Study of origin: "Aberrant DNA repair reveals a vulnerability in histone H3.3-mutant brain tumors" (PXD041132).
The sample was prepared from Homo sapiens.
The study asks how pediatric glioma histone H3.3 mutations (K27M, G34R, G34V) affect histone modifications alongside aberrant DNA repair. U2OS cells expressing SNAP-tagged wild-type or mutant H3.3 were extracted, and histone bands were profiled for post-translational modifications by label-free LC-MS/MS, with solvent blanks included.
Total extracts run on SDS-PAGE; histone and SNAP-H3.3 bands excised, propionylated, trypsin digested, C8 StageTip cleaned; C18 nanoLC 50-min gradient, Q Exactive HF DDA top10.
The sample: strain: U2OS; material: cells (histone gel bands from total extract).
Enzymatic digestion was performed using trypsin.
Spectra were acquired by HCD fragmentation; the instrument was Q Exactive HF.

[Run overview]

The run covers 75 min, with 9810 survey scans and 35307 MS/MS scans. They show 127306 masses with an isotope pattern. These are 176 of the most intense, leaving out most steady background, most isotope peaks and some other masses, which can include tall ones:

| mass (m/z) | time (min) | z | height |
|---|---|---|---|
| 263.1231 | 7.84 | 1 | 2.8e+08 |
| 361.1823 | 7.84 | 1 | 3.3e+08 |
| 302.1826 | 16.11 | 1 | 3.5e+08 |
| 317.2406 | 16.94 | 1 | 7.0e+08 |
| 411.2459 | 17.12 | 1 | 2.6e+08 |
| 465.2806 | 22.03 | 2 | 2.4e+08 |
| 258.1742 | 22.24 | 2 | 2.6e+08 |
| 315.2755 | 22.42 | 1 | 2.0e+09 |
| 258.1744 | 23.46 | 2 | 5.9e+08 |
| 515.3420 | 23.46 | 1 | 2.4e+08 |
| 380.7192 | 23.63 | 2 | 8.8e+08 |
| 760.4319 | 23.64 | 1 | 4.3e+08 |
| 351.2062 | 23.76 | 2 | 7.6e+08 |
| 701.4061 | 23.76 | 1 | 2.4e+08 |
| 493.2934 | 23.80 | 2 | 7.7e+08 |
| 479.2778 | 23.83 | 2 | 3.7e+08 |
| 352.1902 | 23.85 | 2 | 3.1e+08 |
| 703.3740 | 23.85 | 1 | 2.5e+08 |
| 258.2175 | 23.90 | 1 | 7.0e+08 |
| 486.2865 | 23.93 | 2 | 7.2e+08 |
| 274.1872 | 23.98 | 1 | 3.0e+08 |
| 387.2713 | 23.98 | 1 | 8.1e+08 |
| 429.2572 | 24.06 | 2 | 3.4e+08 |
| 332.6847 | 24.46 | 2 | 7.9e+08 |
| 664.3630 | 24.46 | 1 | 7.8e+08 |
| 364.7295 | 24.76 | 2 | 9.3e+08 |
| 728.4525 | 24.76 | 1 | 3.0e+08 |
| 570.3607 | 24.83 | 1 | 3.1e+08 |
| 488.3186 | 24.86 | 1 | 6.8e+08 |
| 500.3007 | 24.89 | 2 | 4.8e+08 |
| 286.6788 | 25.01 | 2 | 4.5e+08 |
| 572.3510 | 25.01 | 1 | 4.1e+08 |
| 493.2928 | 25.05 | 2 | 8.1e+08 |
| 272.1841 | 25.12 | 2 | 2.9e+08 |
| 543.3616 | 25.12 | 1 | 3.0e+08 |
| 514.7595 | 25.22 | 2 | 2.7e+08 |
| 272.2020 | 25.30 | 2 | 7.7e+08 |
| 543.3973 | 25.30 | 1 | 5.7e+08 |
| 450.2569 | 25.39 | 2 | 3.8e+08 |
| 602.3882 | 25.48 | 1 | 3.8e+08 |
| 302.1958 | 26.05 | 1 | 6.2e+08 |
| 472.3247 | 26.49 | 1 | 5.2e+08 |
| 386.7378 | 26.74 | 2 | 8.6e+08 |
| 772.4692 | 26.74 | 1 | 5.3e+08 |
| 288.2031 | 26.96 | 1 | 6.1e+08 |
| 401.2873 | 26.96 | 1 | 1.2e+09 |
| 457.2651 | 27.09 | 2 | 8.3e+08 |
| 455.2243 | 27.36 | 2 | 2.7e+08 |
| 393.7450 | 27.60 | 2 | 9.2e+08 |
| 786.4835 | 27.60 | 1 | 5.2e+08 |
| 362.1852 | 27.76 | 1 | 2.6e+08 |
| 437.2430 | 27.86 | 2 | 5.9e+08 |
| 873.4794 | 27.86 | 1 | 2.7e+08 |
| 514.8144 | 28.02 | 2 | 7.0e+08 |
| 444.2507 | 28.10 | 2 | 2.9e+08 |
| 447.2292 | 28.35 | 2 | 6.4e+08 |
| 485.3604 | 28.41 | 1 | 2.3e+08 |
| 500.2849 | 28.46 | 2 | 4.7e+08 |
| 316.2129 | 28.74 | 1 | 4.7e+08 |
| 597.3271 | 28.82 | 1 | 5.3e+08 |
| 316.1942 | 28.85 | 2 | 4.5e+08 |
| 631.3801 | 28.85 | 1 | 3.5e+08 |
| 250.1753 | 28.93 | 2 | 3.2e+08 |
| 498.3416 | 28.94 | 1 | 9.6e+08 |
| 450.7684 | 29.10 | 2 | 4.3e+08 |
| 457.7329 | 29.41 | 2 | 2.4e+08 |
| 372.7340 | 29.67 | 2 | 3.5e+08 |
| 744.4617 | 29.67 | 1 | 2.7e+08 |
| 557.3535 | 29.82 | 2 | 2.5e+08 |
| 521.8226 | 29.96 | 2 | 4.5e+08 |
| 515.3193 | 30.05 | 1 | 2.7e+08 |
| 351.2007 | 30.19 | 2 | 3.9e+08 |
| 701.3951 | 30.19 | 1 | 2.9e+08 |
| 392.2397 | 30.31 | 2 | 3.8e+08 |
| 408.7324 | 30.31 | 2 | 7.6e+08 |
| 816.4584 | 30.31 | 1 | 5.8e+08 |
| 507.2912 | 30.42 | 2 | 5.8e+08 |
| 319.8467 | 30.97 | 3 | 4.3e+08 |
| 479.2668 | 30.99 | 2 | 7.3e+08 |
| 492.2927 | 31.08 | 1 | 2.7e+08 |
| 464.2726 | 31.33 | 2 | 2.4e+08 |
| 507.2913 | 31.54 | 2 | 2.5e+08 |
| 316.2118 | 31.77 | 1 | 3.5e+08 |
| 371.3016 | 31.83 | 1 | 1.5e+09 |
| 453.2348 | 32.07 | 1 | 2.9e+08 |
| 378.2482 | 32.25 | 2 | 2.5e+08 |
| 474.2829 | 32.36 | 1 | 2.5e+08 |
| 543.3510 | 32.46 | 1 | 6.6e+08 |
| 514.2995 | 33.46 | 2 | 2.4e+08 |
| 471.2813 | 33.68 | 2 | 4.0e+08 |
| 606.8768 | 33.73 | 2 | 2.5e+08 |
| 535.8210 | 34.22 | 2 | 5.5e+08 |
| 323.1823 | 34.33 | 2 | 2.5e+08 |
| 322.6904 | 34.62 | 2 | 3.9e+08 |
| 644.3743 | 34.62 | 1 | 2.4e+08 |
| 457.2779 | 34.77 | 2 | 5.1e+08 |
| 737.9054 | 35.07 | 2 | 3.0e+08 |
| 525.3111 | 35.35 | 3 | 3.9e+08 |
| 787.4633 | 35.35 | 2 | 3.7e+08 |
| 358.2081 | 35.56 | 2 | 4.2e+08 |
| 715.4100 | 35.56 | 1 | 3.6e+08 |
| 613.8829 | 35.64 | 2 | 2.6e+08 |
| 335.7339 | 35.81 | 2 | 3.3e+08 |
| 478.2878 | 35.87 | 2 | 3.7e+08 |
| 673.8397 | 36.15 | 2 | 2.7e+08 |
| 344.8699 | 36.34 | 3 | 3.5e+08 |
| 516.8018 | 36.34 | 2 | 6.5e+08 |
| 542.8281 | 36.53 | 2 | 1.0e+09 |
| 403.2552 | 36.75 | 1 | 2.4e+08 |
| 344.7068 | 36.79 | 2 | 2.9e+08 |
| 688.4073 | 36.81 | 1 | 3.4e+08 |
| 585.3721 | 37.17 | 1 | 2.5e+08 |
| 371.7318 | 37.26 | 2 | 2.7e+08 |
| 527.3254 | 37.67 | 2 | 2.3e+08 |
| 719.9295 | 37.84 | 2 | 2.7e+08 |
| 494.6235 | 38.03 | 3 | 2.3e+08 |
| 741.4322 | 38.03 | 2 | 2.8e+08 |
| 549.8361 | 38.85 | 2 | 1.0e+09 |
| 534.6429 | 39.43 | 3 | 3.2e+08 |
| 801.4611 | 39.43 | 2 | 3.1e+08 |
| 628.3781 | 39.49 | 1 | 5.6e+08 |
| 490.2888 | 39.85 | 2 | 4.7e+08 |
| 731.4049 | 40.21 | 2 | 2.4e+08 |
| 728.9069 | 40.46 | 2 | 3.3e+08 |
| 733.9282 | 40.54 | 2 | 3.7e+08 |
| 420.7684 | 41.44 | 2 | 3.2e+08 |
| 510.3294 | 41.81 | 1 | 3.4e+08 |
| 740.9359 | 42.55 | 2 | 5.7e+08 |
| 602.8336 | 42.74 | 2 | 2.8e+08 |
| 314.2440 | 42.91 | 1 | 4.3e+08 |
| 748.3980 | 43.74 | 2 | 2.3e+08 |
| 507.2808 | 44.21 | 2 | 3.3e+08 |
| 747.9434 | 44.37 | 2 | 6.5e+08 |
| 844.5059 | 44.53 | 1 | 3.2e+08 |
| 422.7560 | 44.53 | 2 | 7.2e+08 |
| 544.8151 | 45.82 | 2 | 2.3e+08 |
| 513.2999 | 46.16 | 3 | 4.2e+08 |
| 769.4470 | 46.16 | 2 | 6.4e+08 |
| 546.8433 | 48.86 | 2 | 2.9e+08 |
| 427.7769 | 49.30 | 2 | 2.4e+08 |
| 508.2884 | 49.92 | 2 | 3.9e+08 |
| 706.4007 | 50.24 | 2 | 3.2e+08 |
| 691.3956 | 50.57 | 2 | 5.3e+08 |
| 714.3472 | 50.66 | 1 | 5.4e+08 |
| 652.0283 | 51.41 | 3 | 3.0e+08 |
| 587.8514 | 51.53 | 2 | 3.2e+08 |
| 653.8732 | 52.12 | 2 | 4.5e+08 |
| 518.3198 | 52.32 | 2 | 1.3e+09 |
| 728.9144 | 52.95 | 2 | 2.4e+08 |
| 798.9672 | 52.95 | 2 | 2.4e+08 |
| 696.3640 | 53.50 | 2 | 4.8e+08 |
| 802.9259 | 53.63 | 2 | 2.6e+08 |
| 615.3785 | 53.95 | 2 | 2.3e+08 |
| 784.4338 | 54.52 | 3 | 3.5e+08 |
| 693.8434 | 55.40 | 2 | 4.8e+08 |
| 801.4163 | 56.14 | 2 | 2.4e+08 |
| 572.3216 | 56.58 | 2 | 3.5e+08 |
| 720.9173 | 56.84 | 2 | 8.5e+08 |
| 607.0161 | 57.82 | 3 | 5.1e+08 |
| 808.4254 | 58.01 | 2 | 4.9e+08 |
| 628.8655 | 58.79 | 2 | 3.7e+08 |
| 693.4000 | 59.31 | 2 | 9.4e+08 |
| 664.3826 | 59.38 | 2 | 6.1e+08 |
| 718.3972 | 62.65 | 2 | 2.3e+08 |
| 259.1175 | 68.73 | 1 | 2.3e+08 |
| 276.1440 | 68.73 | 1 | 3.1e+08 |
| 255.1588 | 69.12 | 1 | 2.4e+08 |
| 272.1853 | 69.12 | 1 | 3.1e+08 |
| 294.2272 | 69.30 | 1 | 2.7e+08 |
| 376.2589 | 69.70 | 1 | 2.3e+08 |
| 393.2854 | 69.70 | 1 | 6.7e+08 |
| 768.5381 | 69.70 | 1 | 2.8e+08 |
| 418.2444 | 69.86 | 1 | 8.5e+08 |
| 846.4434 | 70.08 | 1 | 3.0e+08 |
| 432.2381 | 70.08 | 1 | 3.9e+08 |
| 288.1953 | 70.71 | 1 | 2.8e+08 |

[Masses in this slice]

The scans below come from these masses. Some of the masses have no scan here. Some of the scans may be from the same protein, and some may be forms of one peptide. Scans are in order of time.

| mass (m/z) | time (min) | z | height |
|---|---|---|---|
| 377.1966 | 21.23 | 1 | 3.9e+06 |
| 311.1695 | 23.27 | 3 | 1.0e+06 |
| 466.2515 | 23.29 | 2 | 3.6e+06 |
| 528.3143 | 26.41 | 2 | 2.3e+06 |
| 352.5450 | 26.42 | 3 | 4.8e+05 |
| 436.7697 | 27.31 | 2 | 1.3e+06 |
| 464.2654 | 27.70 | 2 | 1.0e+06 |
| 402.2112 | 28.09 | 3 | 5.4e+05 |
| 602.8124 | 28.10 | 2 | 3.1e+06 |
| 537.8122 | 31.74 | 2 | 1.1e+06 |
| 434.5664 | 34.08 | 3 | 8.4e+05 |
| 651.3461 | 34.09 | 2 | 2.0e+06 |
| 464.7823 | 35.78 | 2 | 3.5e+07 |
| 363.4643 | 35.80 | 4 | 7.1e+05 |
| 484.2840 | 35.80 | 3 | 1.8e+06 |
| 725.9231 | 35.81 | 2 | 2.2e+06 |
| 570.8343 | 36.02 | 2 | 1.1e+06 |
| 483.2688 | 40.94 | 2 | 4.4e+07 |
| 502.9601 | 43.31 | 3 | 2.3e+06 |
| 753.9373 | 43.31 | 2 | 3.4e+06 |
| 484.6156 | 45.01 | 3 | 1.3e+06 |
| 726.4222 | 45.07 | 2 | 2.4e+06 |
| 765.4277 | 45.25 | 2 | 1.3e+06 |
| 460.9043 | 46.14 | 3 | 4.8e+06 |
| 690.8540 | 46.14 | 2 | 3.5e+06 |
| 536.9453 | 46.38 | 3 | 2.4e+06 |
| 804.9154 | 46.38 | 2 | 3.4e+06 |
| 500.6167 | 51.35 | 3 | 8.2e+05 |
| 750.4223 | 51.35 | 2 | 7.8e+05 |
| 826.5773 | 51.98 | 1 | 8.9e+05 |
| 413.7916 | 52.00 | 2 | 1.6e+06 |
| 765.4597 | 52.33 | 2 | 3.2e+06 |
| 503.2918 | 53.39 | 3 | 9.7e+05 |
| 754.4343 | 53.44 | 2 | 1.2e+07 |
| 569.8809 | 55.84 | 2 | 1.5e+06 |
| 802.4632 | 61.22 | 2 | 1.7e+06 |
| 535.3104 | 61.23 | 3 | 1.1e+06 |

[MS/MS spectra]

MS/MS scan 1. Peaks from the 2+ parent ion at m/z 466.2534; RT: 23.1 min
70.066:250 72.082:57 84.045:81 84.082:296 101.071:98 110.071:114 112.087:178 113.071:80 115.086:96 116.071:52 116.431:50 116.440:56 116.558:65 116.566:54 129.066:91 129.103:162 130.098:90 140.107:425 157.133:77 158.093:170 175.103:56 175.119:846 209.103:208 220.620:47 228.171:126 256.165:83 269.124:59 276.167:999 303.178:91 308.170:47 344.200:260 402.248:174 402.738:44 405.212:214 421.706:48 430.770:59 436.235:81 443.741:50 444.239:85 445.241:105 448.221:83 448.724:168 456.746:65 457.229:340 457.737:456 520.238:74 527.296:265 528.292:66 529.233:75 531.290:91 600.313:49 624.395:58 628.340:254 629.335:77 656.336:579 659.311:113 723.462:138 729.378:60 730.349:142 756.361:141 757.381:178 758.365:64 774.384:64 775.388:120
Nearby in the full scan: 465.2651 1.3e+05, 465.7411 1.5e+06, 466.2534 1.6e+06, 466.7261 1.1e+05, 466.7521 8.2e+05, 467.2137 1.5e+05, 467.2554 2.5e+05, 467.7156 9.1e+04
Assignment: K[+56.0262]ARDETR (85%)
Interpreted peaks:
84.045	immonium E-H2O
112.087	immonium R-NH3
157.133	a1
158.093	y1-NH3
175.119	y1
228.171	a2
256.165	b2
276.167	y2
405.212	y3
457.737	precursor-NH3^2
520.238	y4
527.296	b4
628.340	a5
656.336	b5
659.311	y5-NH3
730.349	y6-NH3
757.381	b6

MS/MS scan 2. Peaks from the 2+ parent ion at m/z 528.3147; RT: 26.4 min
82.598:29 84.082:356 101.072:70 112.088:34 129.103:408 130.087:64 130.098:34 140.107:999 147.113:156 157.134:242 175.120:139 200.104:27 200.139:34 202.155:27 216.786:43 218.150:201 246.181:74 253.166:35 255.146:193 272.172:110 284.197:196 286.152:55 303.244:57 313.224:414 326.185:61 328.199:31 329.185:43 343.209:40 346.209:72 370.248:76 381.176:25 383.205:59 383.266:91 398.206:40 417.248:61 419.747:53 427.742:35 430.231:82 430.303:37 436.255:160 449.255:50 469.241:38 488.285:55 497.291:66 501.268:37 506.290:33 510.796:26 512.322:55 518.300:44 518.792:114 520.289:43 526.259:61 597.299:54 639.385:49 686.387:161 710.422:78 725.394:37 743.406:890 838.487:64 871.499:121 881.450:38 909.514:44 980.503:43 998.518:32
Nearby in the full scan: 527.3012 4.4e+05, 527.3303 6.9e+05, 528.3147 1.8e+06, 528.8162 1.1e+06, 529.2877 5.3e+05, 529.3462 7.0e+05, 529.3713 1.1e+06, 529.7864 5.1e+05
Assignment: K[+56.0262]KGPTAAQAK (85%)
Interpreted peaks:
84.082	immonium K-NH3
101.072	immonium Q
129.103	y1-H2O
130.087	y1-NH3
147.113	y1
157.134	a1
200.104	int(AQ)
200.139	y2-H2O
218.150	y2
313.224	b2
328.199	y3-H2O
329.185	y3-NH3
346.209	y3
370.248	b3
417.248	y4
419.747	b8^2
427.742	y9-NH3^2
436.255	y9^2
469.241	int(PTAAQ)
488.285	y5
639.385	b6
686.387	y7
710.422	b7
725.394	y8-H2O
743.406	y8
838.487	b8
871.499	y9
909.514	b9

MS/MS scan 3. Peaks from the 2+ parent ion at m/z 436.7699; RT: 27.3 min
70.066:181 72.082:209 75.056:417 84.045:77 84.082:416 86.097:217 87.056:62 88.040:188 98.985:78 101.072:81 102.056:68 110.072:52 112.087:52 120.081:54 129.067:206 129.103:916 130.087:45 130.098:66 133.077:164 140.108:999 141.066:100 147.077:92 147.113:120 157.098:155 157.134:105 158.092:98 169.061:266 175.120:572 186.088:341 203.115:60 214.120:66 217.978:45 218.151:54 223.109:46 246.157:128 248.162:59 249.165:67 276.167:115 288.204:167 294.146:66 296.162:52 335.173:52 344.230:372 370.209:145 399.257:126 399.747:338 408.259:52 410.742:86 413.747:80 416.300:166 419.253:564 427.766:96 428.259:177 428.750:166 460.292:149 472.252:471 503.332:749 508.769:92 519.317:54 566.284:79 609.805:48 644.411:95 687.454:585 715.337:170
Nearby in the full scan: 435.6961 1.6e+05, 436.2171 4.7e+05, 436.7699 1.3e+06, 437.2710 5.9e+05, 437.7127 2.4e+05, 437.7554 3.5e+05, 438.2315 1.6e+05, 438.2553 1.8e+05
Assignment: GQK[+56.0262]SKLR (90%)
Interpreted peaks:
84.045	immonium Q-NH3
84.082	immonium K-NH3
86.097	immonium L/I
101.072	immonium Q
112.087	immonium R-NH3
158.092	a2
169.061	b2-NH3
175.120	y1
186.088	b2
288.204	y2
344.230	y5^2
370.209	b3
399.257	y6-H2O^2
399.747	y6-NH3^2
408.259	y6^2
416.300	y3
427.766	precursor-H2O^2
428.259	precursor-NH3^2
503.332	y4
687.454	y5

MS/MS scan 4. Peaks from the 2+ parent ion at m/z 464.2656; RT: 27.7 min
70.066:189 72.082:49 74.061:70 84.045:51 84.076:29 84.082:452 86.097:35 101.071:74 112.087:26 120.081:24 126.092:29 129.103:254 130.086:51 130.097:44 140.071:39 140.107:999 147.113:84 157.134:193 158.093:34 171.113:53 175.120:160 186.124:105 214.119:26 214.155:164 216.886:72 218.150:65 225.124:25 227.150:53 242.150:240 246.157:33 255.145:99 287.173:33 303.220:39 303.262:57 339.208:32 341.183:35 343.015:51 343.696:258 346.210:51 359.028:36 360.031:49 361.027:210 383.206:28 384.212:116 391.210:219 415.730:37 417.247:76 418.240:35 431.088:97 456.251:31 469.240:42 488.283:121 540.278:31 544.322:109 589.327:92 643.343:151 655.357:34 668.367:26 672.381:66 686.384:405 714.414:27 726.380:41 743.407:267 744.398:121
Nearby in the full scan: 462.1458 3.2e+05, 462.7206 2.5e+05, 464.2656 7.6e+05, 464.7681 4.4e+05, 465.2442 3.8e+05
Compared with scan 2, this peptide measures about 128.10 Da lighter. Shared peaks include that scan's y1, y2, y3, y4, y5, y7 and y8. Shifted by that mass: scan 2's b3 to 242.150 (b2 here).
Assignment: K[+56.0262]GPTAAQAK (90%)
Interpreted peaks:
70.066	immonium P
74.061	immonium T
84.045	immonium Q-NH3
84.082	immonium K-NH3
101.071	immonium Q
129.103	y1-H2O
130.086	y1-NH3
147.113	y1
157.134	a1
214.155	a2
218.150	y2
225.124	b2-NH3
242.150	b2
341.183	int(PTAA)
343.696	y7^2
346.210	y3
391.210	b8^2
417.247	y4
469.240	int(PTAAQ)
488.283	y5
540.278	int(PTAAQA)
589.327	y6
668.367	y7-H2O
686.384	y7
726.380	y8-NH3
743.407	y8

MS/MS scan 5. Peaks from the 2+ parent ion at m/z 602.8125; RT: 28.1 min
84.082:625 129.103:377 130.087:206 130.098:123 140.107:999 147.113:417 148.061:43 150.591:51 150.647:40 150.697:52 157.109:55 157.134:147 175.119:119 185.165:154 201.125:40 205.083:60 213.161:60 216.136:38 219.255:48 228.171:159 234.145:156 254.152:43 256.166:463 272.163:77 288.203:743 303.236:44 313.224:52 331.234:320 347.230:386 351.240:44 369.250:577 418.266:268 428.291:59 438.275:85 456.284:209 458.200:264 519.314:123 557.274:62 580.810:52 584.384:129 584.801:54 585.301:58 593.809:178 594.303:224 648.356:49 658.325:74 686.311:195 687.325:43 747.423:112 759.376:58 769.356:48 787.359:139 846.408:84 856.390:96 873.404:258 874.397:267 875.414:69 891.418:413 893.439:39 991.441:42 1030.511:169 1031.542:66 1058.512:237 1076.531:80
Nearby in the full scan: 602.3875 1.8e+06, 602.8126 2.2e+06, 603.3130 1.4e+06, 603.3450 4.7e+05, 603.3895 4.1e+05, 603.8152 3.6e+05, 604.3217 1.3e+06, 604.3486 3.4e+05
Assignment: RGEDVETSK[+56.0262]K (90%)
Interpreted peaks:
84.082	immonium K-NH3
129.103	y1-H2O
130.087	y1-NH3
147.113	y1
313.224	y2-H2O
331.234	y2
418.266	y3
458.200	b4
519.314	y4
557.274	b5
593.809	precursor-H2O^2
594.303	precursor-NH3^2
648.356	y5
686.311	b6
747.423	y6
769.356	b7-H2O
787.359	b7
874.397	b8
1030.511	y9-H2O
1058.512	b9

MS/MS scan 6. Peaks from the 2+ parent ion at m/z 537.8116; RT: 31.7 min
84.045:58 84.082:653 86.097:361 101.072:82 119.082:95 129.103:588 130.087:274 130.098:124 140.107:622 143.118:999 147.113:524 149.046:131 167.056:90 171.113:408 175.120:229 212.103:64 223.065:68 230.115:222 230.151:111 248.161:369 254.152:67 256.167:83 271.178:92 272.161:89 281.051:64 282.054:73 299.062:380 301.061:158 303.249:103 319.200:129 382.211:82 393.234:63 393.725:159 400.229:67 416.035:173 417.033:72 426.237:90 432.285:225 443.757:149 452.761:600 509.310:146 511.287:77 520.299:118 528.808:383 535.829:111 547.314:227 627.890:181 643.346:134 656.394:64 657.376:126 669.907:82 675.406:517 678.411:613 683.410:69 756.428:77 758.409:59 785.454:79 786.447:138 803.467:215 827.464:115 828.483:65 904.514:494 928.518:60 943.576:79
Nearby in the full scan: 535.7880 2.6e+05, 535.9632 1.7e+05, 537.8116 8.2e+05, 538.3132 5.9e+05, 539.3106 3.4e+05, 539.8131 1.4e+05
Assignment: GLTQKDLATK (99%)
Interpreted peaks:
84.045	immonium Q-NH3
84.082	immonium K-NH3
86.097	immonium L/I
101.072	immonium Q
129.103	y1-H2O
130.087	y1-NH3
143.118	a2
147.113	y1
171.113	b2
212.103	int(TQ-H2O)
230.115	int(TQ)
230.151	y2-H2O
248.161	y2
254.152	b3-H2O
272.161	b3
319.200	y3
382.211	b4-H2O
393.234	y7-H2O^2
393.725	y7-NH3^2
432.285	y4
443.757	y8-H2O^2
452.761	y8^2
509.310	y9^2
511.287	b5-NH3
528.808	precursor-H2O^2
547.314	y5
643.346	b6
675.406	y6
756.428	b7
785.454	y7-H2O
786.447	y7-NH3
803.467	y7
827.464	b8
904.514	y8
928.518	b9

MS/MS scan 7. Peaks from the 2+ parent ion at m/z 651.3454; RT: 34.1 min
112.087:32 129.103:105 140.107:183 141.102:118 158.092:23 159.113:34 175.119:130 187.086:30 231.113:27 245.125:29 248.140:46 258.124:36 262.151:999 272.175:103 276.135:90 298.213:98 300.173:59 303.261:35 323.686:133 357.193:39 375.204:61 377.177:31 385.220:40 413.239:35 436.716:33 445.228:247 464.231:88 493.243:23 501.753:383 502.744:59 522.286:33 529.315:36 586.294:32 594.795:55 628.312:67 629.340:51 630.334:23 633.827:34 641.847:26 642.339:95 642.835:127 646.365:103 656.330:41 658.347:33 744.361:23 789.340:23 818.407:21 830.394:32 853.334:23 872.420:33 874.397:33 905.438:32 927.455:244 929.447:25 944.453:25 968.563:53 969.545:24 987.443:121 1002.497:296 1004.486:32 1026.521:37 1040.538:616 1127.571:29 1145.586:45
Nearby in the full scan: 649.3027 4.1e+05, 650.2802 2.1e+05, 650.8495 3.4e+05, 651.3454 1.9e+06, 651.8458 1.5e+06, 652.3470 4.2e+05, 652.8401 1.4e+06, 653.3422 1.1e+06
Assignment: LK[+56.0262]DQDLRDSR (90%)
Interpreted peaks:
112.087	immonium R-NH3
158.092	y1-NH3
175.119	y1
245.125	y2-NH3
262.151	y2
298.213	b2
323.686	y5^2
377.177	y3
385.220	int(DLR)
413.239	b3
436.716	y7-NH3^2
445.228	y7^2
502.744	y8^2
586.294	y9-NH3^2
629.340	y5-NH3
642.339	precursor-H2O^2
642.835	precursor-NH3^2
646.365	y5
656.330	b5
744.361	y6-NH3
872.420	y7-NH3
987.443	y8-NH3
1004.486	y8
1040.538	b8
1127.571	b9

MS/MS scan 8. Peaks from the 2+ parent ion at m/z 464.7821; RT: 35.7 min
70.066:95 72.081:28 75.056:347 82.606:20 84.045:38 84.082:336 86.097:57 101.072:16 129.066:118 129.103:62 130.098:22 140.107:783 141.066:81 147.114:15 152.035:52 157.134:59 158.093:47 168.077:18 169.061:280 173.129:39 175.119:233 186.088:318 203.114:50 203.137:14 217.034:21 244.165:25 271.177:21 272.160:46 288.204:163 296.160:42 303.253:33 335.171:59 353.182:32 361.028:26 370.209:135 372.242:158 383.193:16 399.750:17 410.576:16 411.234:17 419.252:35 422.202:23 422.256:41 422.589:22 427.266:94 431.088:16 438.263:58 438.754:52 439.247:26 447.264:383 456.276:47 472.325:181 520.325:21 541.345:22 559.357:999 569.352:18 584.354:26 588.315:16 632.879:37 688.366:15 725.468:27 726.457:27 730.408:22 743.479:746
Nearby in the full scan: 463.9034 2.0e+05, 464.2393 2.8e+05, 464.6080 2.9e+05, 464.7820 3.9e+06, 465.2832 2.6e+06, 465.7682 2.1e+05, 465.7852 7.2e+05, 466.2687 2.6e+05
Compared with scan 3, the neutral mass is about 56.02 Da heavier. Recurring here: scan 3's b2, b3, y1 and y2. Shifted by that mass, divided by the ion's charge: scan 3's y3 to 472.325, y4 to 559.357, y5 to 743.479, y5^2 to 372.242.
Assignment: GQK[+56.0262]SK[+56.0262]LR (90%)
Interpreted peaks:
84.045	immonium Q-NH3
86.097	immonium L/I
101.072	immonium Q
158.093	a2
168.077	b2-H2O
169.061	b2-NH3
175.119	y1
186.088	b2
244.165	int(K[+56.0262]S-CO)
271.177	y2-NH3
272.160	int(K[+56.0262]S)
288.204	y2
353.182	b3-NH3
370.209	b3
372.242	y5^2
427.266	y6-H2O^2
472.325	y3
541.345	y4-H2O
559.357	y4
725.468	y5-H2O
726.457	y5-NH3
743.479	y5

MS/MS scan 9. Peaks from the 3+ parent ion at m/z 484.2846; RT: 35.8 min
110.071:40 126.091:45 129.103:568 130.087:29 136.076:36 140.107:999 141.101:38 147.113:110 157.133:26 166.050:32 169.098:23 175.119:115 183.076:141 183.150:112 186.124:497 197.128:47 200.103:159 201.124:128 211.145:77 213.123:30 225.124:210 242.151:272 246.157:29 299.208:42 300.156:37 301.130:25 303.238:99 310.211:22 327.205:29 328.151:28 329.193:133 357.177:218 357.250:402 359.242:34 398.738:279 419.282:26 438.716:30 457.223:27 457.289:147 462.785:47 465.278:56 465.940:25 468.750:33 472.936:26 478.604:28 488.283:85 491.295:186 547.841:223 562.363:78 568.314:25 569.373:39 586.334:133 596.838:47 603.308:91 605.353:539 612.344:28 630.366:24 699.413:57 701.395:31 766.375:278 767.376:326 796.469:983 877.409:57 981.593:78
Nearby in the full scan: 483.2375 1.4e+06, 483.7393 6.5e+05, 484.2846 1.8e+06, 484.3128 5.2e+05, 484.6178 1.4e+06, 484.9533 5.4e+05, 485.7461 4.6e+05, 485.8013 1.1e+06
Assignment: GK[+56.0262]DIGKPIEKGPR (90%)
Interpreted peaks:
175.119	y1
183.150	int(PI-CO)
186.124	int(GK)
211.145	int(PI)
225.124	b2-NH3
242.151	b2
299.208	int(IGK)
300.156	int(K[+56.0262]D)
329.193	y3
357.177	b3
398.738	y7^2
457.289	y4
462.785	y8^2
465.278	y12^3
491.295	y9^2
547.841	y10^2
586.334	y5
596.838	y11-NH3^2
605.353	y11^2
699.413	y6
796.469	y7
981.593	y9

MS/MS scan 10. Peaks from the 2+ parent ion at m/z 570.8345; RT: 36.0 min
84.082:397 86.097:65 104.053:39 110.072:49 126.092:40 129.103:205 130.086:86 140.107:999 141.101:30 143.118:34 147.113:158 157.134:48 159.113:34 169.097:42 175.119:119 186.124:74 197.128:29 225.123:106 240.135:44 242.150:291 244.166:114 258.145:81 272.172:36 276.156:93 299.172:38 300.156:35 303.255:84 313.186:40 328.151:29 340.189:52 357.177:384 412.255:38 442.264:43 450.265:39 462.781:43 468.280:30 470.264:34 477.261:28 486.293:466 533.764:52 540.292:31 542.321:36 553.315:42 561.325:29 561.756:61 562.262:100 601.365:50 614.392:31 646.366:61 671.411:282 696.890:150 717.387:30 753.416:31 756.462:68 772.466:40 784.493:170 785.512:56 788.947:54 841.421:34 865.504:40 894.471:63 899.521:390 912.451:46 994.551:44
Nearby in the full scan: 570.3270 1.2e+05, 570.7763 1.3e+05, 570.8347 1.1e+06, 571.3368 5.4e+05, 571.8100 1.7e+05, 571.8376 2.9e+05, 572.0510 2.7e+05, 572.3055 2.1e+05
Relative to scan 9, the neutral mass is about 310.18 Da lighter. Recurring here: that scan's b2 and b3. Moved by the same mass, divided by the ion's charge: that scan's y4 to 147.113 (y1 here), y5 to 276.156 (y2 here), y7 to 486.293 (y4 here), y9 to 671.411 (y6 here), y11^2 to 450.265 (y8^2 here).
Assignment: GK[+56.0262]DIGKPIEK (90%)
Interpreted peaks:
84.082	immonium K-NH3
86.097	immonium L/I
129.103	y1-H2O
130.086	y1-NH3
147.113	y1
186.124	int(GK)
225.123	b2-NH3
242.150	b2
258.145	y2-H2O
276.156	y2
300.156	int(K[+56.0262]D)
340.189	int(PIE)
357.177	b3
442.264	a4
450.265	y8^2
468.280	y4-H2O
470.264	b4
486.293	y4
542.321	y9^2
614.392	y5
671.411	y6
784.493	y7
899.521	y8
994.551	b9

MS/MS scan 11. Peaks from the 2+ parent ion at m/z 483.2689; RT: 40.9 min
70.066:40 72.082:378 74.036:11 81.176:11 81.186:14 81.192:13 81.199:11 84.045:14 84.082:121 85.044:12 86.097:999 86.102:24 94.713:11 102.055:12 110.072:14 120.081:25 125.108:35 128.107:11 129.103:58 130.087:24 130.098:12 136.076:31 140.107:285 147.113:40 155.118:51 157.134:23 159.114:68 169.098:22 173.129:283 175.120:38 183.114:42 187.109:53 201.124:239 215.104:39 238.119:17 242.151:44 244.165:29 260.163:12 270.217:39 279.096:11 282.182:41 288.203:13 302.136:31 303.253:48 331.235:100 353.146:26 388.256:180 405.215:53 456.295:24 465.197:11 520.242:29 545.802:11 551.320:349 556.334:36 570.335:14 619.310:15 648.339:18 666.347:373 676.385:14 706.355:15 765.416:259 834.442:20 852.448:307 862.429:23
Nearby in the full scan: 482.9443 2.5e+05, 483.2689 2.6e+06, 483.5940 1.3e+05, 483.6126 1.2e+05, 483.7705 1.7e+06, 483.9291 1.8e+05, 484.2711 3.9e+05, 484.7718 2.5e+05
Assignment: LSVDYGK[+56.0262]K (90%)
Interpreted peaks:
72.082	immonium V
84.082	immonium K-NH3
86.097	immonium L/I
129.103	y1-H2O
130.087	y1-NH3
136.076	immonium Y
147.113	y1
159.114	int(SV-CO)
169.098	int(SV-H2O)
173.129	a2
183.114	b2-H2O
187.109	int(SV)
201.124	b2
215.104	int(VD)
242.151	int(GK[+56.0262])
279.096	int(DY)
282.182	b3-H2O
302.136	int(SVD)
331.235	y2
388.256	y3
405.215	int(YGK[+56.0262])
465.197	int(SVDY)
520.242	int(DYGK[+56.0262])
551.320	y4
648.339	y5-H2O
666.347	y5
765.416	y6
834.442	y7-H2O
852.448	y7

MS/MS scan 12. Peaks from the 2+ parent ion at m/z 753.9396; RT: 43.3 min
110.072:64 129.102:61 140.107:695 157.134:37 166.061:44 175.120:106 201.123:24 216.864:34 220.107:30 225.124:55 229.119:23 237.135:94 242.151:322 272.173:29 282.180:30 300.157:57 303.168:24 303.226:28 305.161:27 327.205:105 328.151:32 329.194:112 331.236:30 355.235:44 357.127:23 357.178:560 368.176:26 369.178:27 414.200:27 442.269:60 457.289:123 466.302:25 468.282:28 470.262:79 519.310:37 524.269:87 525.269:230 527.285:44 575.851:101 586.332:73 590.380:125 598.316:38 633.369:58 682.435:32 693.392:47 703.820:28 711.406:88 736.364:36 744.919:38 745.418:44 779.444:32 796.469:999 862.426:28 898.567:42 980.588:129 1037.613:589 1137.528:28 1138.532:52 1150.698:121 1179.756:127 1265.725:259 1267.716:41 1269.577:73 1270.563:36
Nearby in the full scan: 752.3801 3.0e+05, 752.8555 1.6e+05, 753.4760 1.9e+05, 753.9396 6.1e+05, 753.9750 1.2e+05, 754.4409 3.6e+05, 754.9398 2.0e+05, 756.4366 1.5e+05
Relative to scan 9, this peptide measures about 56.03 Da heavier. Recurring here: scan 9's b2, b3, y1, y3, y4, y5 and y7. Shifted by that mass, divided by the ion's charge: that scan's y9 to 1037.613, y9^2 to 519.310, y10^2 to 575.851, y11^2 to 633.369.
Assignment: GK[+56.0262]DIGK[+56.0262]PIEKGPR (90%)
Interpreted peaks:
175.120	y1
201.123	int(DI-CO)
225.124	b2-NH3
229.119	int(DI)
242.151	b2
272.173	y2
282.180	int(K[+56.0262]P)
300.157	int(K[+56.0262]D)
329.194	y3
355.235	int(IGK[+56.0262])
357.178	b3
442.269	a4
457.289	y4
468.282	int(PIEK)
470.262	b4
519.310	y9^2
527.285	b5
575.851	y10^2
586.332	y5
633.369	y11^2
693.392	b6-H2O
711.406	b6
745.418	precursor-NH3^2
779.444	y7-NH3
796.469	y7
980.588	y8
1037.613	y9
1150.698	y10
1265.725	y11

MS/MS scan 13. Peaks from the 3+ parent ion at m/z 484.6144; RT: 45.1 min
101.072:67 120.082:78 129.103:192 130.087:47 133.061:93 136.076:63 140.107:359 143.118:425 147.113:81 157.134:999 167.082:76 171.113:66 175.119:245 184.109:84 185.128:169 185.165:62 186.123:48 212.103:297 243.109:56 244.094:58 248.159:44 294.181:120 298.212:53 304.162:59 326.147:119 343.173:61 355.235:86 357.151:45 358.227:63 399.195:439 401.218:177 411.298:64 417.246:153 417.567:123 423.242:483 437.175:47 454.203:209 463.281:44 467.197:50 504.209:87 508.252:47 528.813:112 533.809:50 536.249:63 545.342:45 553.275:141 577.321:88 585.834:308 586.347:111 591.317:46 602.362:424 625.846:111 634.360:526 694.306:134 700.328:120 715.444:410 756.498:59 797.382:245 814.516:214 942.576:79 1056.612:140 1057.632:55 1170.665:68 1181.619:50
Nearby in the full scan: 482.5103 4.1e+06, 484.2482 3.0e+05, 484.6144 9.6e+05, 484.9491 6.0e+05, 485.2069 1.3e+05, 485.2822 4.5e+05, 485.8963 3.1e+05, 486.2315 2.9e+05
Assignment: AIPNNQVLGKIER (99%)
Interpreted peaks:
101.072	immonium Q
143.118	int(LG-CO)
157.134	a2
171.113	int(LG)
175.119	y1
184.109	int(PN-CO)
185.128	b2
186.123	int(GK)
212.103	int(PN)
243.109	int(NQ)
304.162	y2
326.147	int(PNN)
357.151	int(NNQ)
358.227	y6^2
417.246	y3
423.242	y11^3
454.203	int(PNNQ)
463.281	y8-NH3^2
528.813	y9^2
545.342	y4
553.275	int(PNNQV)
577.321	y10-NH3^2
585.834	y10^2
602.362	y5
625.846	y11-NH3^2
634.360	y11^2
715.444	y6
814.516	y7
942.576	y8
1056.612	y9
1170.665	y10

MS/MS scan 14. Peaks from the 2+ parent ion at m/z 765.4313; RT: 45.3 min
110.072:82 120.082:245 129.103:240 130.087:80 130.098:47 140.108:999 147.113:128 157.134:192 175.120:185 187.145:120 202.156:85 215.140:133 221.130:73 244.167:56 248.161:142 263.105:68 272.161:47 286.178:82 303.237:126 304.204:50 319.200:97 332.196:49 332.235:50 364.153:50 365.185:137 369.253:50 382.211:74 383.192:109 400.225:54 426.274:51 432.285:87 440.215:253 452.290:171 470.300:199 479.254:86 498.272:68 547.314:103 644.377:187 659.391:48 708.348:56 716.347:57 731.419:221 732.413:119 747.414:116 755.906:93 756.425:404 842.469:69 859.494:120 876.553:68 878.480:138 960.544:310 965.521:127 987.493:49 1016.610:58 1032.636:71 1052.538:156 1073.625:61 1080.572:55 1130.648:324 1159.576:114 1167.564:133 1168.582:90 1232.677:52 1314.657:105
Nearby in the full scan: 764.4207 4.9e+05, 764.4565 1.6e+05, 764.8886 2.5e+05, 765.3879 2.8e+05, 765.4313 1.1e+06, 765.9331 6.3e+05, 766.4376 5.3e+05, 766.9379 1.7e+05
Compared with scan 6, this peptide measures about 455.24 Da heavier. Shared peaks include that scan's y1, y2, y3, y4 and y5. Moved by the same mass: that scan's y6 to 1130.648 (y10 here).
Assignment: QSK[+56.0262]GLTQK[+56.0262]DLATK (90%)
Interpreted peaks:
129.103	y1-H2O
130.087	y1-NH3
147.113	y1
248.161	y2
272.161	int(GLT)
286.178	int(LAT)
319.200	y3
382.211	b3-H2O
383.192	b3-NH3
400.225	b3
432.285	y4
440.215	b4-NH3
547.314	y5
756.425	precursor-H2O^2
842.469	y7-NH3
859.494	y7
960.544	y8
1073.625	y9
1080.572	b9-H2O
1130.648	y10

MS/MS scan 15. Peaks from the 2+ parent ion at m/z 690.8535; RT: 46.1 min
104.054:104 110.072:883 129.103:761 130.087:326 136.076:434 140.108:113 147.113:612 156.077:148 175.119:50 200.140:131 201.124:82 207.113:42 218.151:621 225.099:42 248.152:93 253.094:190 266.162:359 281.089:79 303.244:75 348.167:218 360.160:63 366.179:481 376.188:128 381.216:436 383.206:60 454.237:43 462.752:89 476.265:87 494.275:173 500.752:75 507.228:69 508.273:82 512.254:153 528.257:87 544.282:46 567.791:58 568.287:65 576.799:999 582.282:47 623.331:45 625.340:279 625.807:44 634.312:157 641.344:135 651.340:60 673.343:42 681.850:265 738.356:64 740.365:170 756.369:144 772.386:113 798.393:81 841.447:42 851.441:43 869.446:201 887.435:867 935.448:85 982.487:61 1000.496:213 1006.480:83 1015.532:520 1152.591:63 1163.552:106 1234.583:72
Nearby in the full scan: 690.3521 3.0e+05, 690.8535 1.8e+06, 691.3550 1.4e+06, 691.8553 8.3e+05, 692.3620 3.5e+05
Assignment: LDHKFDLMYAK (99%)
Interpreted peaks:
104.054	immonium M
110.072	immonium H
129.103	y1-H2O
130.087	y1-NH3
136.076	immonium Y
147.113	y1
200.140	y2-H2O
201.124	a2
218.151	y2
225.099	int(DH-CO)
253.094	int(DH)
266.162	int(HK)
348.167	b3-H2O
360.160	int(DLM)
366.179	b3
376.188	int(FDL)
381.216	y3
476.265	b4-H2O
494.275	b4
500.752	b8^2
507.228	int(FDLM)
508.273	y8^2
512.254	y4
528.257	int(DHKF)
567.791	y9-H2O^2
568.287	y9-NH3^2
576.799	y9^2
582.282	b9^2
623.331	b5-H2O
625.340	y5
634.312	y10^2
641.344	b5
681.850	precursor-H2O^2
738.356	b6-H2O
740.365	y6
756.369	b6
851.441	b7-H2O
869.446	b7
887.435	y7
982.487	b8-H2O
1000.496	b8
1015.532	y8
1152.591	y9
1163.552	b9

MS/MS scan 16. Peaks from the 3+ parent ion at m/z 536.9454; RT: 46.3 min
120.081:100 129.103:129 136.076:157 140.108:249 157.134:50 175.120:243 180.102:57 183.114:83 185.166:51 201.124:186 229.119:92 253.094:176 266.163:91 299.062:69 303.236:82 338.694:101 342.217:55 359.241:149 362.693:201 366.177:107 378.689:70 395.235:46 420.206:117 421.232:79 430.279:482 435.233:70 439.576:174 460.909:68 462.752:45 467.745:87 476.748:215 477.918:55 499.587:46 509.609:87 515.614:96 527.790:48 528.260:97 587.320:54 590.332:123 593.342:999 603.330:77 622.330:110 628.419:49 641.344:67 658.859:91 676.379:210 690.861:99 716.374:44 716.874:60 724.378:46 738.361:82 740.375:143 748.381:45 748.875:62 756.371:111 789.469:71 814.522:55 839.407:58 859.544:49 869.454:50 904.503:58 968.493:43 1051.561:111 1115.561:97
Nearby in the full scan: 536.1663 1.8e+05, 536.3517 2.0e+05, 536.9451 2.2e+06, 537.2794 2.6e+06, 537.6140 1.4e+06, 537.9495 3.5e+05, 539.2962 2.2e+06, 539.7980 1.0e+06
Relative to scan 15, this peptide measures about 228.12 Da heavier. The peaks in common include that scan's b3, b5, b6 and b7. Shifted by that mass, divided by the ion's charge: that scan's y4 to 740.375 (y5 here), y6 to 968.493 (y7 here), y7 to 1115.561 (y8 here), y8^2 to 622.330 (y9^2 here), y9^2 to 690.861 (y10^2 here).
Assignment: LDHKFDLM[+15.9949]YAK[+56.0262]R (90%)
Interpreted peaks:
120.081	immonium F
136.076	immonium Y
175.120	y1
201.124	a2
229.119	b2
253.094	int(DH)
266.163	int(HK)
342.217	y2-NH3
359.241	y2
366.177	b3
378.689	b6^2
430.279	y3
435.233	b7^2
460.909	y10^3
515.614	precursor-CH4SO^3
528.260	int(DHKF)
590.332	y9-CH4SO^2
593.342	y4
622.330	y9^2
641.344	b5
658.859	y10-CH4SO^2
676.379	y5-CH4SO
690.861	y10^2
716.374	y11-CH4SO^2
716.874	y11-CH4SO^2+i
738.361	b6-H2O
740.375	y5
748.381	y11^2
756.371	b6
789.469	y6-CH4SO
869.454	b7
968.493	y7
1051.561	y8-CH4SO
1115.561	y8

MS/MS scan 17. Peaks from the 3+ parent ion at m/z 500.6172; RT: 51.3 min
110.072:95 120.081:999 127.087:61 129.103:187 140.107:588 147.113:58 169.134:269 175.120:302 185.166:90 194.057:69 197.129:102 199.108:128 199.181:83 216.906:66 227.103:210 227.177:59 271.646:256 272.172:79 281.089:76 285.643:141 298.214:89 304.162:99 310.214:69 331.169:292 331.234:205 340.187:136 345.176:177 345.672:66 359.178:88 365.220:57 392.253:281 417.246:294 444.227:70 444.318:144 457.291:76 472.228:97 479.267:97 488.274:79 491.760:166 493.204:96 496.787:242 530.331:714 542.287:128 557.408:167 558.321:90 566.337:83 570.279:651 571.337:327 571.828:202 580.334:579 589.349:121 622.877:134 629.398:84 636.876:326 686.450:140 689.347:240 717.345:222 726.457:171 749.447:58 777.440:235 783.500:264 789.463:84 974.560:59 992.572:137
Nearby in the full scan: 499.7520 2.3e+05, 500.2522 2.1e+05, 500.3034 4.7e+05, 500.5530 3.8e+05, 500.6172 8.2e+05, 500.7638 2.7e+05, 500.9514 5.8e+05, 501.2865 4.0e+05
Assignment: FREHFPEILK[+56.0262]K (90%)
Interpreted peaks:
110.072	immonium H
120.081	immonium F
129.103	y1-H2O
147.113	y1
285.643	b4^2
331.234	y2
340.187	int(PEI)
359.178	b5^2
392.253	y6^2
444.318	y3
472.228	b7^2
542.287	a4
557.408	y4
570.279	b4
686.450	y5
717.345	b5
783.500	y6

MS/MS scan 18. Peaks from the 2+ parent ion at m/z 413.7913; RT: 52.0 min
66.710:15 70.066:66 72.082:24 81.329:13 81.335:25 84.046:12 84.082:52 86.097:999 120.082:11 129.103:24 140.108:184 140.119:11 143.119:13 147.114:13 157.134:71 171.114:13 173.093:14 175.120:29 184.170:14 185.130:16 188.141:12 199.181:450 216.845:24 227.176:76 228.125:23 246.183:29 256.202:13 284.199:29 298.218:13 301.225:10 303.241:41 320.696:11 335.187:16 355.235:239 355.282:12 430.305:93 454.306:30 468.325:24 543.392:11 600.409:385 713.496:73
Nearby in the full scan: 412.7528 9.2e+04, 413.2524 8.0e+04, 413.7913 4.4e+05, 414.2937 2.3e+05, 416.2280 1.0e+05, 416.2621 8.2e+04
Assignment: LLGLK[+56.0262]VK (85%)
Interpreted peaks:
72.082	immonium V
84.082	immonium K-NH3
86.097	immonium L/I
129.103	y1-H2O
143.119	int(LG-CO)
147.114	y1
171.114	int(LG)
199.181	a2
227.176	b2
246.183	y2
256.202	a3
284.199	b3
355.235	int(GLK[+56.0262])
430.305	y3
454.306	int(GLK[+56.0262]V)
543.392	y4
600.409	y5
713.496	y6

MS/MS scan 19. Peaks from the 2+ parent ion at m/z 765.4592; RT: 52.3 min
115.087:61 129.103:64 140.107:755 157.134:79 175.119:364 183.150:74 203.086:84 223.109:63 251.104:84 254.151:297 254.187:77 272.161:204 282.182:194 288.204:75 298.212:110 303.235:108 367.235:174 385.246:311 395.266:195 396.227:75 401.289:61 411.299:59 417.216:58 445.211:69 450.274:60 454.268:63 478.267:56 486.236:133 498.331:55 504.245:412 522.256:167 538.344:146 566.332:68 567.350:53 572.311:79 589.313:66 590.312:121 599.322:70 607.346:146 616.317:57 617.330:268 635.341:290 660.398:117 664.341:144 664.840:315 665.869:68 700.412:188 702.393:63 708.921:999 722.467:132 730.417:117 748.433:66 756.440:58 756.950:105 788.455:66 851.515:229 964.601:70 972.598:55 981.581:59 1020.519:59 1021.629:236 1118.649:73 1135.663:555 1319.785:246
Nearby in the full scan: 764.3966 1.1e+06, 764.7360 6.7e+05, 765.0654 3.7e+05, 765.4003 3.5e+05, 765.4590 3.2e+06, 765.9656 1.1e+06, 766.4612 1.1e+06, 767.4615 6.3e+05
Assignment: IPK[+56.0262]NGIEK[+56.0262]HLLR (90%)
Interpreted peaks:
175.119	y1
183.150	a2
288.204	y2
395.266	b3
396.227	int(PK[+56.0262]N)
401.289	y3
538.344	y4
566.332	b5
660.398	y10^2
700.412	y11-NH3^2
708.921	y11^2
722.467	y5
756.950	precursor-NH3^2
851.515	y6
964.601	y7
1021.629	y8
1118.649	y9-NH3
1135.663	y9
1319.785	y10

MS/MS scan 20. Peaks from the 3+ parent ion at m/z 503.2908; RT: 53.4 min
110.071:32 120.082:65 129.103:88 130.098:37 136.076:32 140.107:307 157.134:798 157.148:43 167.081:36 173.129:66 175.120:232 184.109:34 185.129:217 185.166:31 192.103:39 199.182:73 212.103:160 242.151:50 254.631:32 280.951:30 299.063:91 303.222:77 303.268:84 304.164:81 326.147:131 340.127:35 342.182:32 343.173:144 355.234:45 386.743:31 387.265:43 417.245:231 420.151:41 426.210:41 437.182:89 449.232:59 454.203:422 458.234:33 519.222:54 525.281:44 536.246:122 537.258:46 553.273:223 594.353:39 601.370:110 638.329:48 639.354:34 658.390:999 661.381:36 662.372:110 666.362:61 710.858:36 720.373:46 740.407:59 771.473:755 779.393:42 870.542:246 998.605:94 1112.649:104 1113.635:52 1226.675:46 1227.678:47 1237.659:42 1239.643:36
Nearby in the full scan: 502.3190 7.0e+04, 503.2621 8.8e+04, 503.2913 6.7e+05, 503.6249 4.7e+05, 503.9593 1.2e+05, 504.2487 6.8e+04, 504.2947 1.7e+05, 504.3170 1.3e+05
Relative to scan 13, the neutral mass is about 56.03 Da heavier. Recurring here: scan 13's b2, y1, y2 and y3. Shifted by that mass: scan 13's y4 to 601.370, y5 to 658.390, y6 to 771.473, y7 to 870.542, y8 to 998.605.
Assignment: AIPNNQVLGK[+56.0262]IER (90%)
Interpreted peaks:
157.134	a2
175.120	y1
184.109	int(PN-CO)
185.129	b2
212.103	int(PN)
242.151	int(GK[+56.0262])
304.164	y2
326.147	int(PNN)
355.234	int(LGK[+56.0262])
417.245	y3
454.203	int(PNNQ)
553.273	int(PNNQV)
594.353	b11-NH3^2
601.370	y4
638.329	b6
658.390	y5
662.372	y11^2
666.362	int(PNNQVL)
720.373	b7-NH3
771.473	y6
870.542	y7
998.605	y8
1112.649	y9
1226.675	y10
1227.678	y10+i

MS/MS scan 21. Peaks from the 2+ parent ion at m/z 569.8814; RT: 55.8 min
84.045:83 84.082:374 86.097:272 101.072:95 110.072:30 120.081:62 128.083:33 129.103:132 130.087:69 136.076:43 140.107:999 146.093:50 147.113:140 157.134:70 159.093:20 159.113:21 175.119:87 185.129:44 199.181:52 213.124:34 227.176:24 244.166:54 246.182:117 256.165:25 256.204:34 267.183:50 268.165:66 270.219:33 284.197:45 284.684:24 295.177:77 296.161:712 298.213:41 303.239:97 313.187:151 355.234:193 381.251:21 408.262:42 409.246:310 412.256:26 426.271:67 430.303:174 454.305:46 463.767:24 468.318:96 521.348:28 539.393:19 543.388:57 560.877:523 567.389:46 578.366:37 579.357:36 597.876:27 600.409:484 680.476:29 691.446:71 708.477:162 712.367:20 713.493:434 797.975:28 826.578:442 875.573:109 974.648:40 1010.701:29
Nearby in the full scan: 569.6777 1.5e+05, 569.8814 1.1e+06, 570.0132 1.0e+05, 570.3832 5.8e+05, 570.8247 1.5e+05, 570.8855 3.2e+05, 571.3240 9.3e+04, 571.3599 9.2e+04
Against scan 18, the neutral mass is about 312.18 Da heavier. Shared peaks include scan 18's y1, y2, y3, y4, y5 and y6.
Assignment: QK[+56.0262]LLGLK[+56.0262]VK (90%)
Interpreted peaks:
84.045	immonium Q-NH3
84.082	immonium K-NH3
86.097	immonium L/I
101.072	a1
129.103	y1-H2O
130.087	y1-NH3
147.113	y1
199.181	int(LL-CO)
227.176	int(LL)
246.182	y2
256.204	int(K[+56.0262]V-CO)
270.219	int(K[+56.0262]L-CO)
284.197	int(K[+56.0262]V)
295.177	b2-H2O
296.161	b2-NH3
298.213	int(K[+56.0262]L)
313.187	b2
355.234	b6^2
408.262	b3-H2O
409.246	b3-NH3
426.271	b3
430.303	y3
454.305	int(GLK[+56.0262]V)
468.318	int(K[+56.0262]LLG)
521.348	b4-H2O
543.388	y4
560.877	precursor-H2O^2
578.366	b5-H2O
579.357	b5-NH3
600.409	y5
691.446	b6-H2O
713.493	y6
826.578	y7
875.573	b7-H2O
974.648	b8-H2O
1010.701	y8

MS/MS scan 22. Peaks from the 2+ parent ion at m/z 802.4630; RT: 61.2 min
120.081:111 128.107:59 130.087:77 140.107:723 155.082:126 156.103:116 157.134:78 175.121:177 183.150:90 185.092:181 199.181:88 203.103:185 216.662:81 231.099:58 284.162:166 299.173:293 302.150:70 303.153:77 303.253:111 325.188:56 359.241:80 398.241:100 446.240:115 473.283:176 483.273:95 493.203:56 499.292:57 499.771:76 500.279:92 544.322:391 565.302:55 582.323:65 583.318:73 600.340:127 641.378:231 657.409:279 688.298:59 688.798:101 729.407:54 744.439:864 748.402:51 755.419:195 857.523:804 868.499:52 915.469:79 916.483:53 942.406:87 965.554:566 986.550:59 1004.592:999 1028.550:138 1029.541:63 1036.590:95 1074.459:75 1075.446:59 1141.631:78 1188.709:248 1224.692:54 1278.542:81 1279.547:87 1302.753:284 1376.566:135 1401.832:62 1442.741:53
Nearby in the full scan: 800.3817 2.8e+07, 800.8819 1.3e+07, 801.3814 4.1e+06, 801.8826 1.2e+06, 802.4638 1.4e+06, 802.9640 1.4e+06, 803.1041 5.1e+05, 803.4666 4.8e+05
Assignment: TTVNK[+56.0262]FLSLANK[+56.0262]R (90%)
Interpreted peaks:
120.081	immonium F
175.121	y1
185.092	b2-H2O
203.103	b2
284.162	b3-H2O
299.173	int(NK[+56.0262])
359.241	y2
398.241	int(VNK[+56.0262])
446.240	int(NK[+56.0262]F)
473.283	y3
499.292	int(TVNK[+56.0262])
544.322	y4
582.323	b5-H2O
583.318	b5-NH3
600.340	b5
657.409	y5
729.407	b6-H2O
744.439	y6
857.523	y7
1004.592	y8
1188.709	y9
1302.753	y10
1401.832	y11

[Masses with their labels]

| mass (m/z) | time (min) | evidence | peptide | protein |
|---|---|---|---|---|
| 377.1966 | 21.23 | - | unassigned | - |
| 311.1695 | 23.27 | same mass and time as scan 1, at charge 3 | K[+56.0262]ARDETR | MAGEB2 |
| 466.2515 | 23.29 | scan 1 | K[+56.0262]ARDETR | MAGEB2 |
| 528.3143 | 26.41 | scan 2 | K[+56.0262]KGPTAAQAK | EDF1 |
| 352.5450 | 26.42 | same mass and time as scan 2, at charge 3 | K[+56.0262]KGPTAAQAK | EDF1 |
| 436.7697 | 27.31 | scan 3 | GQK[+56.0262]SKLR | MAGEB2 (or a close relative) |
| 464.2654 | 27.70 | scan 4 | K[+56.0262]GPTAAQAK | EDF1 |
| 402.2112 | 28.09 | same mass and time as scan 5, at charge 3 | RGEDVETSK[+56.0262]K | EDF1 |
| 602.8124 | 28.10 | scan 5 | RGEDVETSK[+56.0262]K | EDF1 |
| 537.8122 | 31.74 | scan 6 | GLTQKDLATK | EDF1 |
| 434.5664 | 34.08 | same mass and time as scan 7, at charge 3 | LK[+56.0262]DQDLRDSR | NOL7 |
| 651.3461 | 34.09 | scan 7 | LK[+56.0262]DQDLRDSR | NOL7 |
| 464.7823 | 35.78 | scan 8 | GQK[+56.0262]SK[+56.0262]LR | MAGEB2 (or a close relative) |
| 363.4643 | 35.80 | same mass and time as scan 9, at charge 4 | GK[+56.0262]DIGKPIEKGPR | EDF1 |
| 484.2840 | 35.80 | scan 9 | GK[+56.0262]DIGKPIEKGPR | EDF1 |
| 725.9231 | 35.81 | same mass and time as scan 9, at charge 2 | GK[+56.0262]DIGKPIEKGPR | EDF1 |
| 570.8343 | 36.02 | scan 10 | GK[+56.0262]DIGKPIEK | EDF1 |
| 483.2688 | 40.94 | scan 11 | LSVDYGK[+56.0262]K | TUBA1A (or a close relative) |
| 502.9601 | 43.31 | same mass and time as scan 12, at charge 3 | GK[+56.0262]DIGK[+56.0262]PIEKGPR | EDF1 |
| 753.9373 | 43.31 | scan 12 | GK[+56.0262]DIGK[+56.0262]PIEKGPR | EDF1 |
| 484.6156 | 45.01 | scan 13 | AIPNNQVLGKIER | EDF1 |
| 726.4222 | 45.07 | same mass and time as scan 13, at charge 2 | AIPNNQVLGKIER | EDF1 |
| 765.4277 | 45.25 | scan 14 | QSK[+56.0262]GLTQK[+56.0262]DLATK | EDF1 |
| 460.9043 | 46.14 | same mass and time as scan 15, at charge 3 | LDHKFDLMYAK | TUBA1A (or a close relative) |
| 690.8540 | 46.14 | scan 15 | LDHKFDLMYAK | TUBA1A (or a close relative) |
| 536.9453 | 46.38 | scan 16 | LDHKFDLM[+15.9949]YAK[+56.0262]R | TUBA1A (or a close relative) |
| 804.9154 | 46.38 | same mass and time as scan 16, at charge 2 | LDHKFDLM[+15.9949]YAK[+56.0262]R | TUBA1A (or a close relative) |
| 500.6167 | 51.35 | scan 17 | FREHFPEILK[+56.0262]K | MAGEB2 |
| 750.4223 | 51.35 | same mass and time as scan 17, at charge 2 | FREHFPEILK[+56.0262]K | MAGEB2 |
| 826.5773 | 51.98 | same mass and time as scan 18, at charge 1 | LLGLK[+56.0262]VK | UBLCP1 (or a close relative) |
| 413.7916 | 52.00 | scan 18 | LLGLK[+56.0262]VK | UBLCP1 (or a close relative) |
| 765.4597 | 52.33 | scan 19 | IPK[+56.0262]NGIEK[+56.0262]HLLR | ASNS |
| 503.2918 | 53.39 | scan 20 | AIPNNQVLGK[+56.0262]IER | EDF1 |
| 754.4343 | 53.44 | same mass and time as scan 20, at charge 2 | AIPNNQVLGK[+56.0262]IER | EDF1 |
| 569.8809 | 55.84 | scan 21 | QK[+56.0262]LLGLK[+56.0262]VK | UBLCP1 |
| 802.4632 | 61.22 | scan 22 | TTVNK[+56.0262]FLSLANK[+56.0262]R | NOL7 |
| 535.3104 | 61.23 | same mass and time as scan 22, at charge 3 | TTVNK[+56.0262]FLSLANK[+56.0262]R | NOL7 |

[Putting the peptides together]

- Scans 1, 3, 8 and 17: 3 peptides of Melanoma-associated antigen B2 (MAGEB2, O15479). These scans cover residues 4-10, 17-23 and 145-155 of its 319 residues. 1 of the peptides could also come from a close relative.
- Scans 2, 4, 5, 6, 9, 10, 12, 13, 14 and 20: 8 peptides of Endothelial differentiation-related factor 1 (EDF1, O60869). These scans cover residues 14-23, 34-43, 86-98, 114-126 and 134-146 of its 148 residues.
- Scans 7 and 22: 2 peptides of U3 small nucleolar RNA-associated protein NOL7 (NOL7, Q9UMY1). These scans cover residues 177-186 and 206-218 of its 257 residues.
- Scans 11, 15 and 16: 3 peptides of Tubulin alpha-1A chain (TUBA1A, Q71U36). These scans cover residues 157-164 and 391-402 of its 451 residues. Each could also come from a close relative.
- Scans 18 and 21: 2 peptides of Ubiquitin-like domain-containing CTD phosphatase 1 (UBLCP1, Q8WVY7). These scans cover residues 43-51 of its 318 residues. 1 of the peptides could also come from a close relative.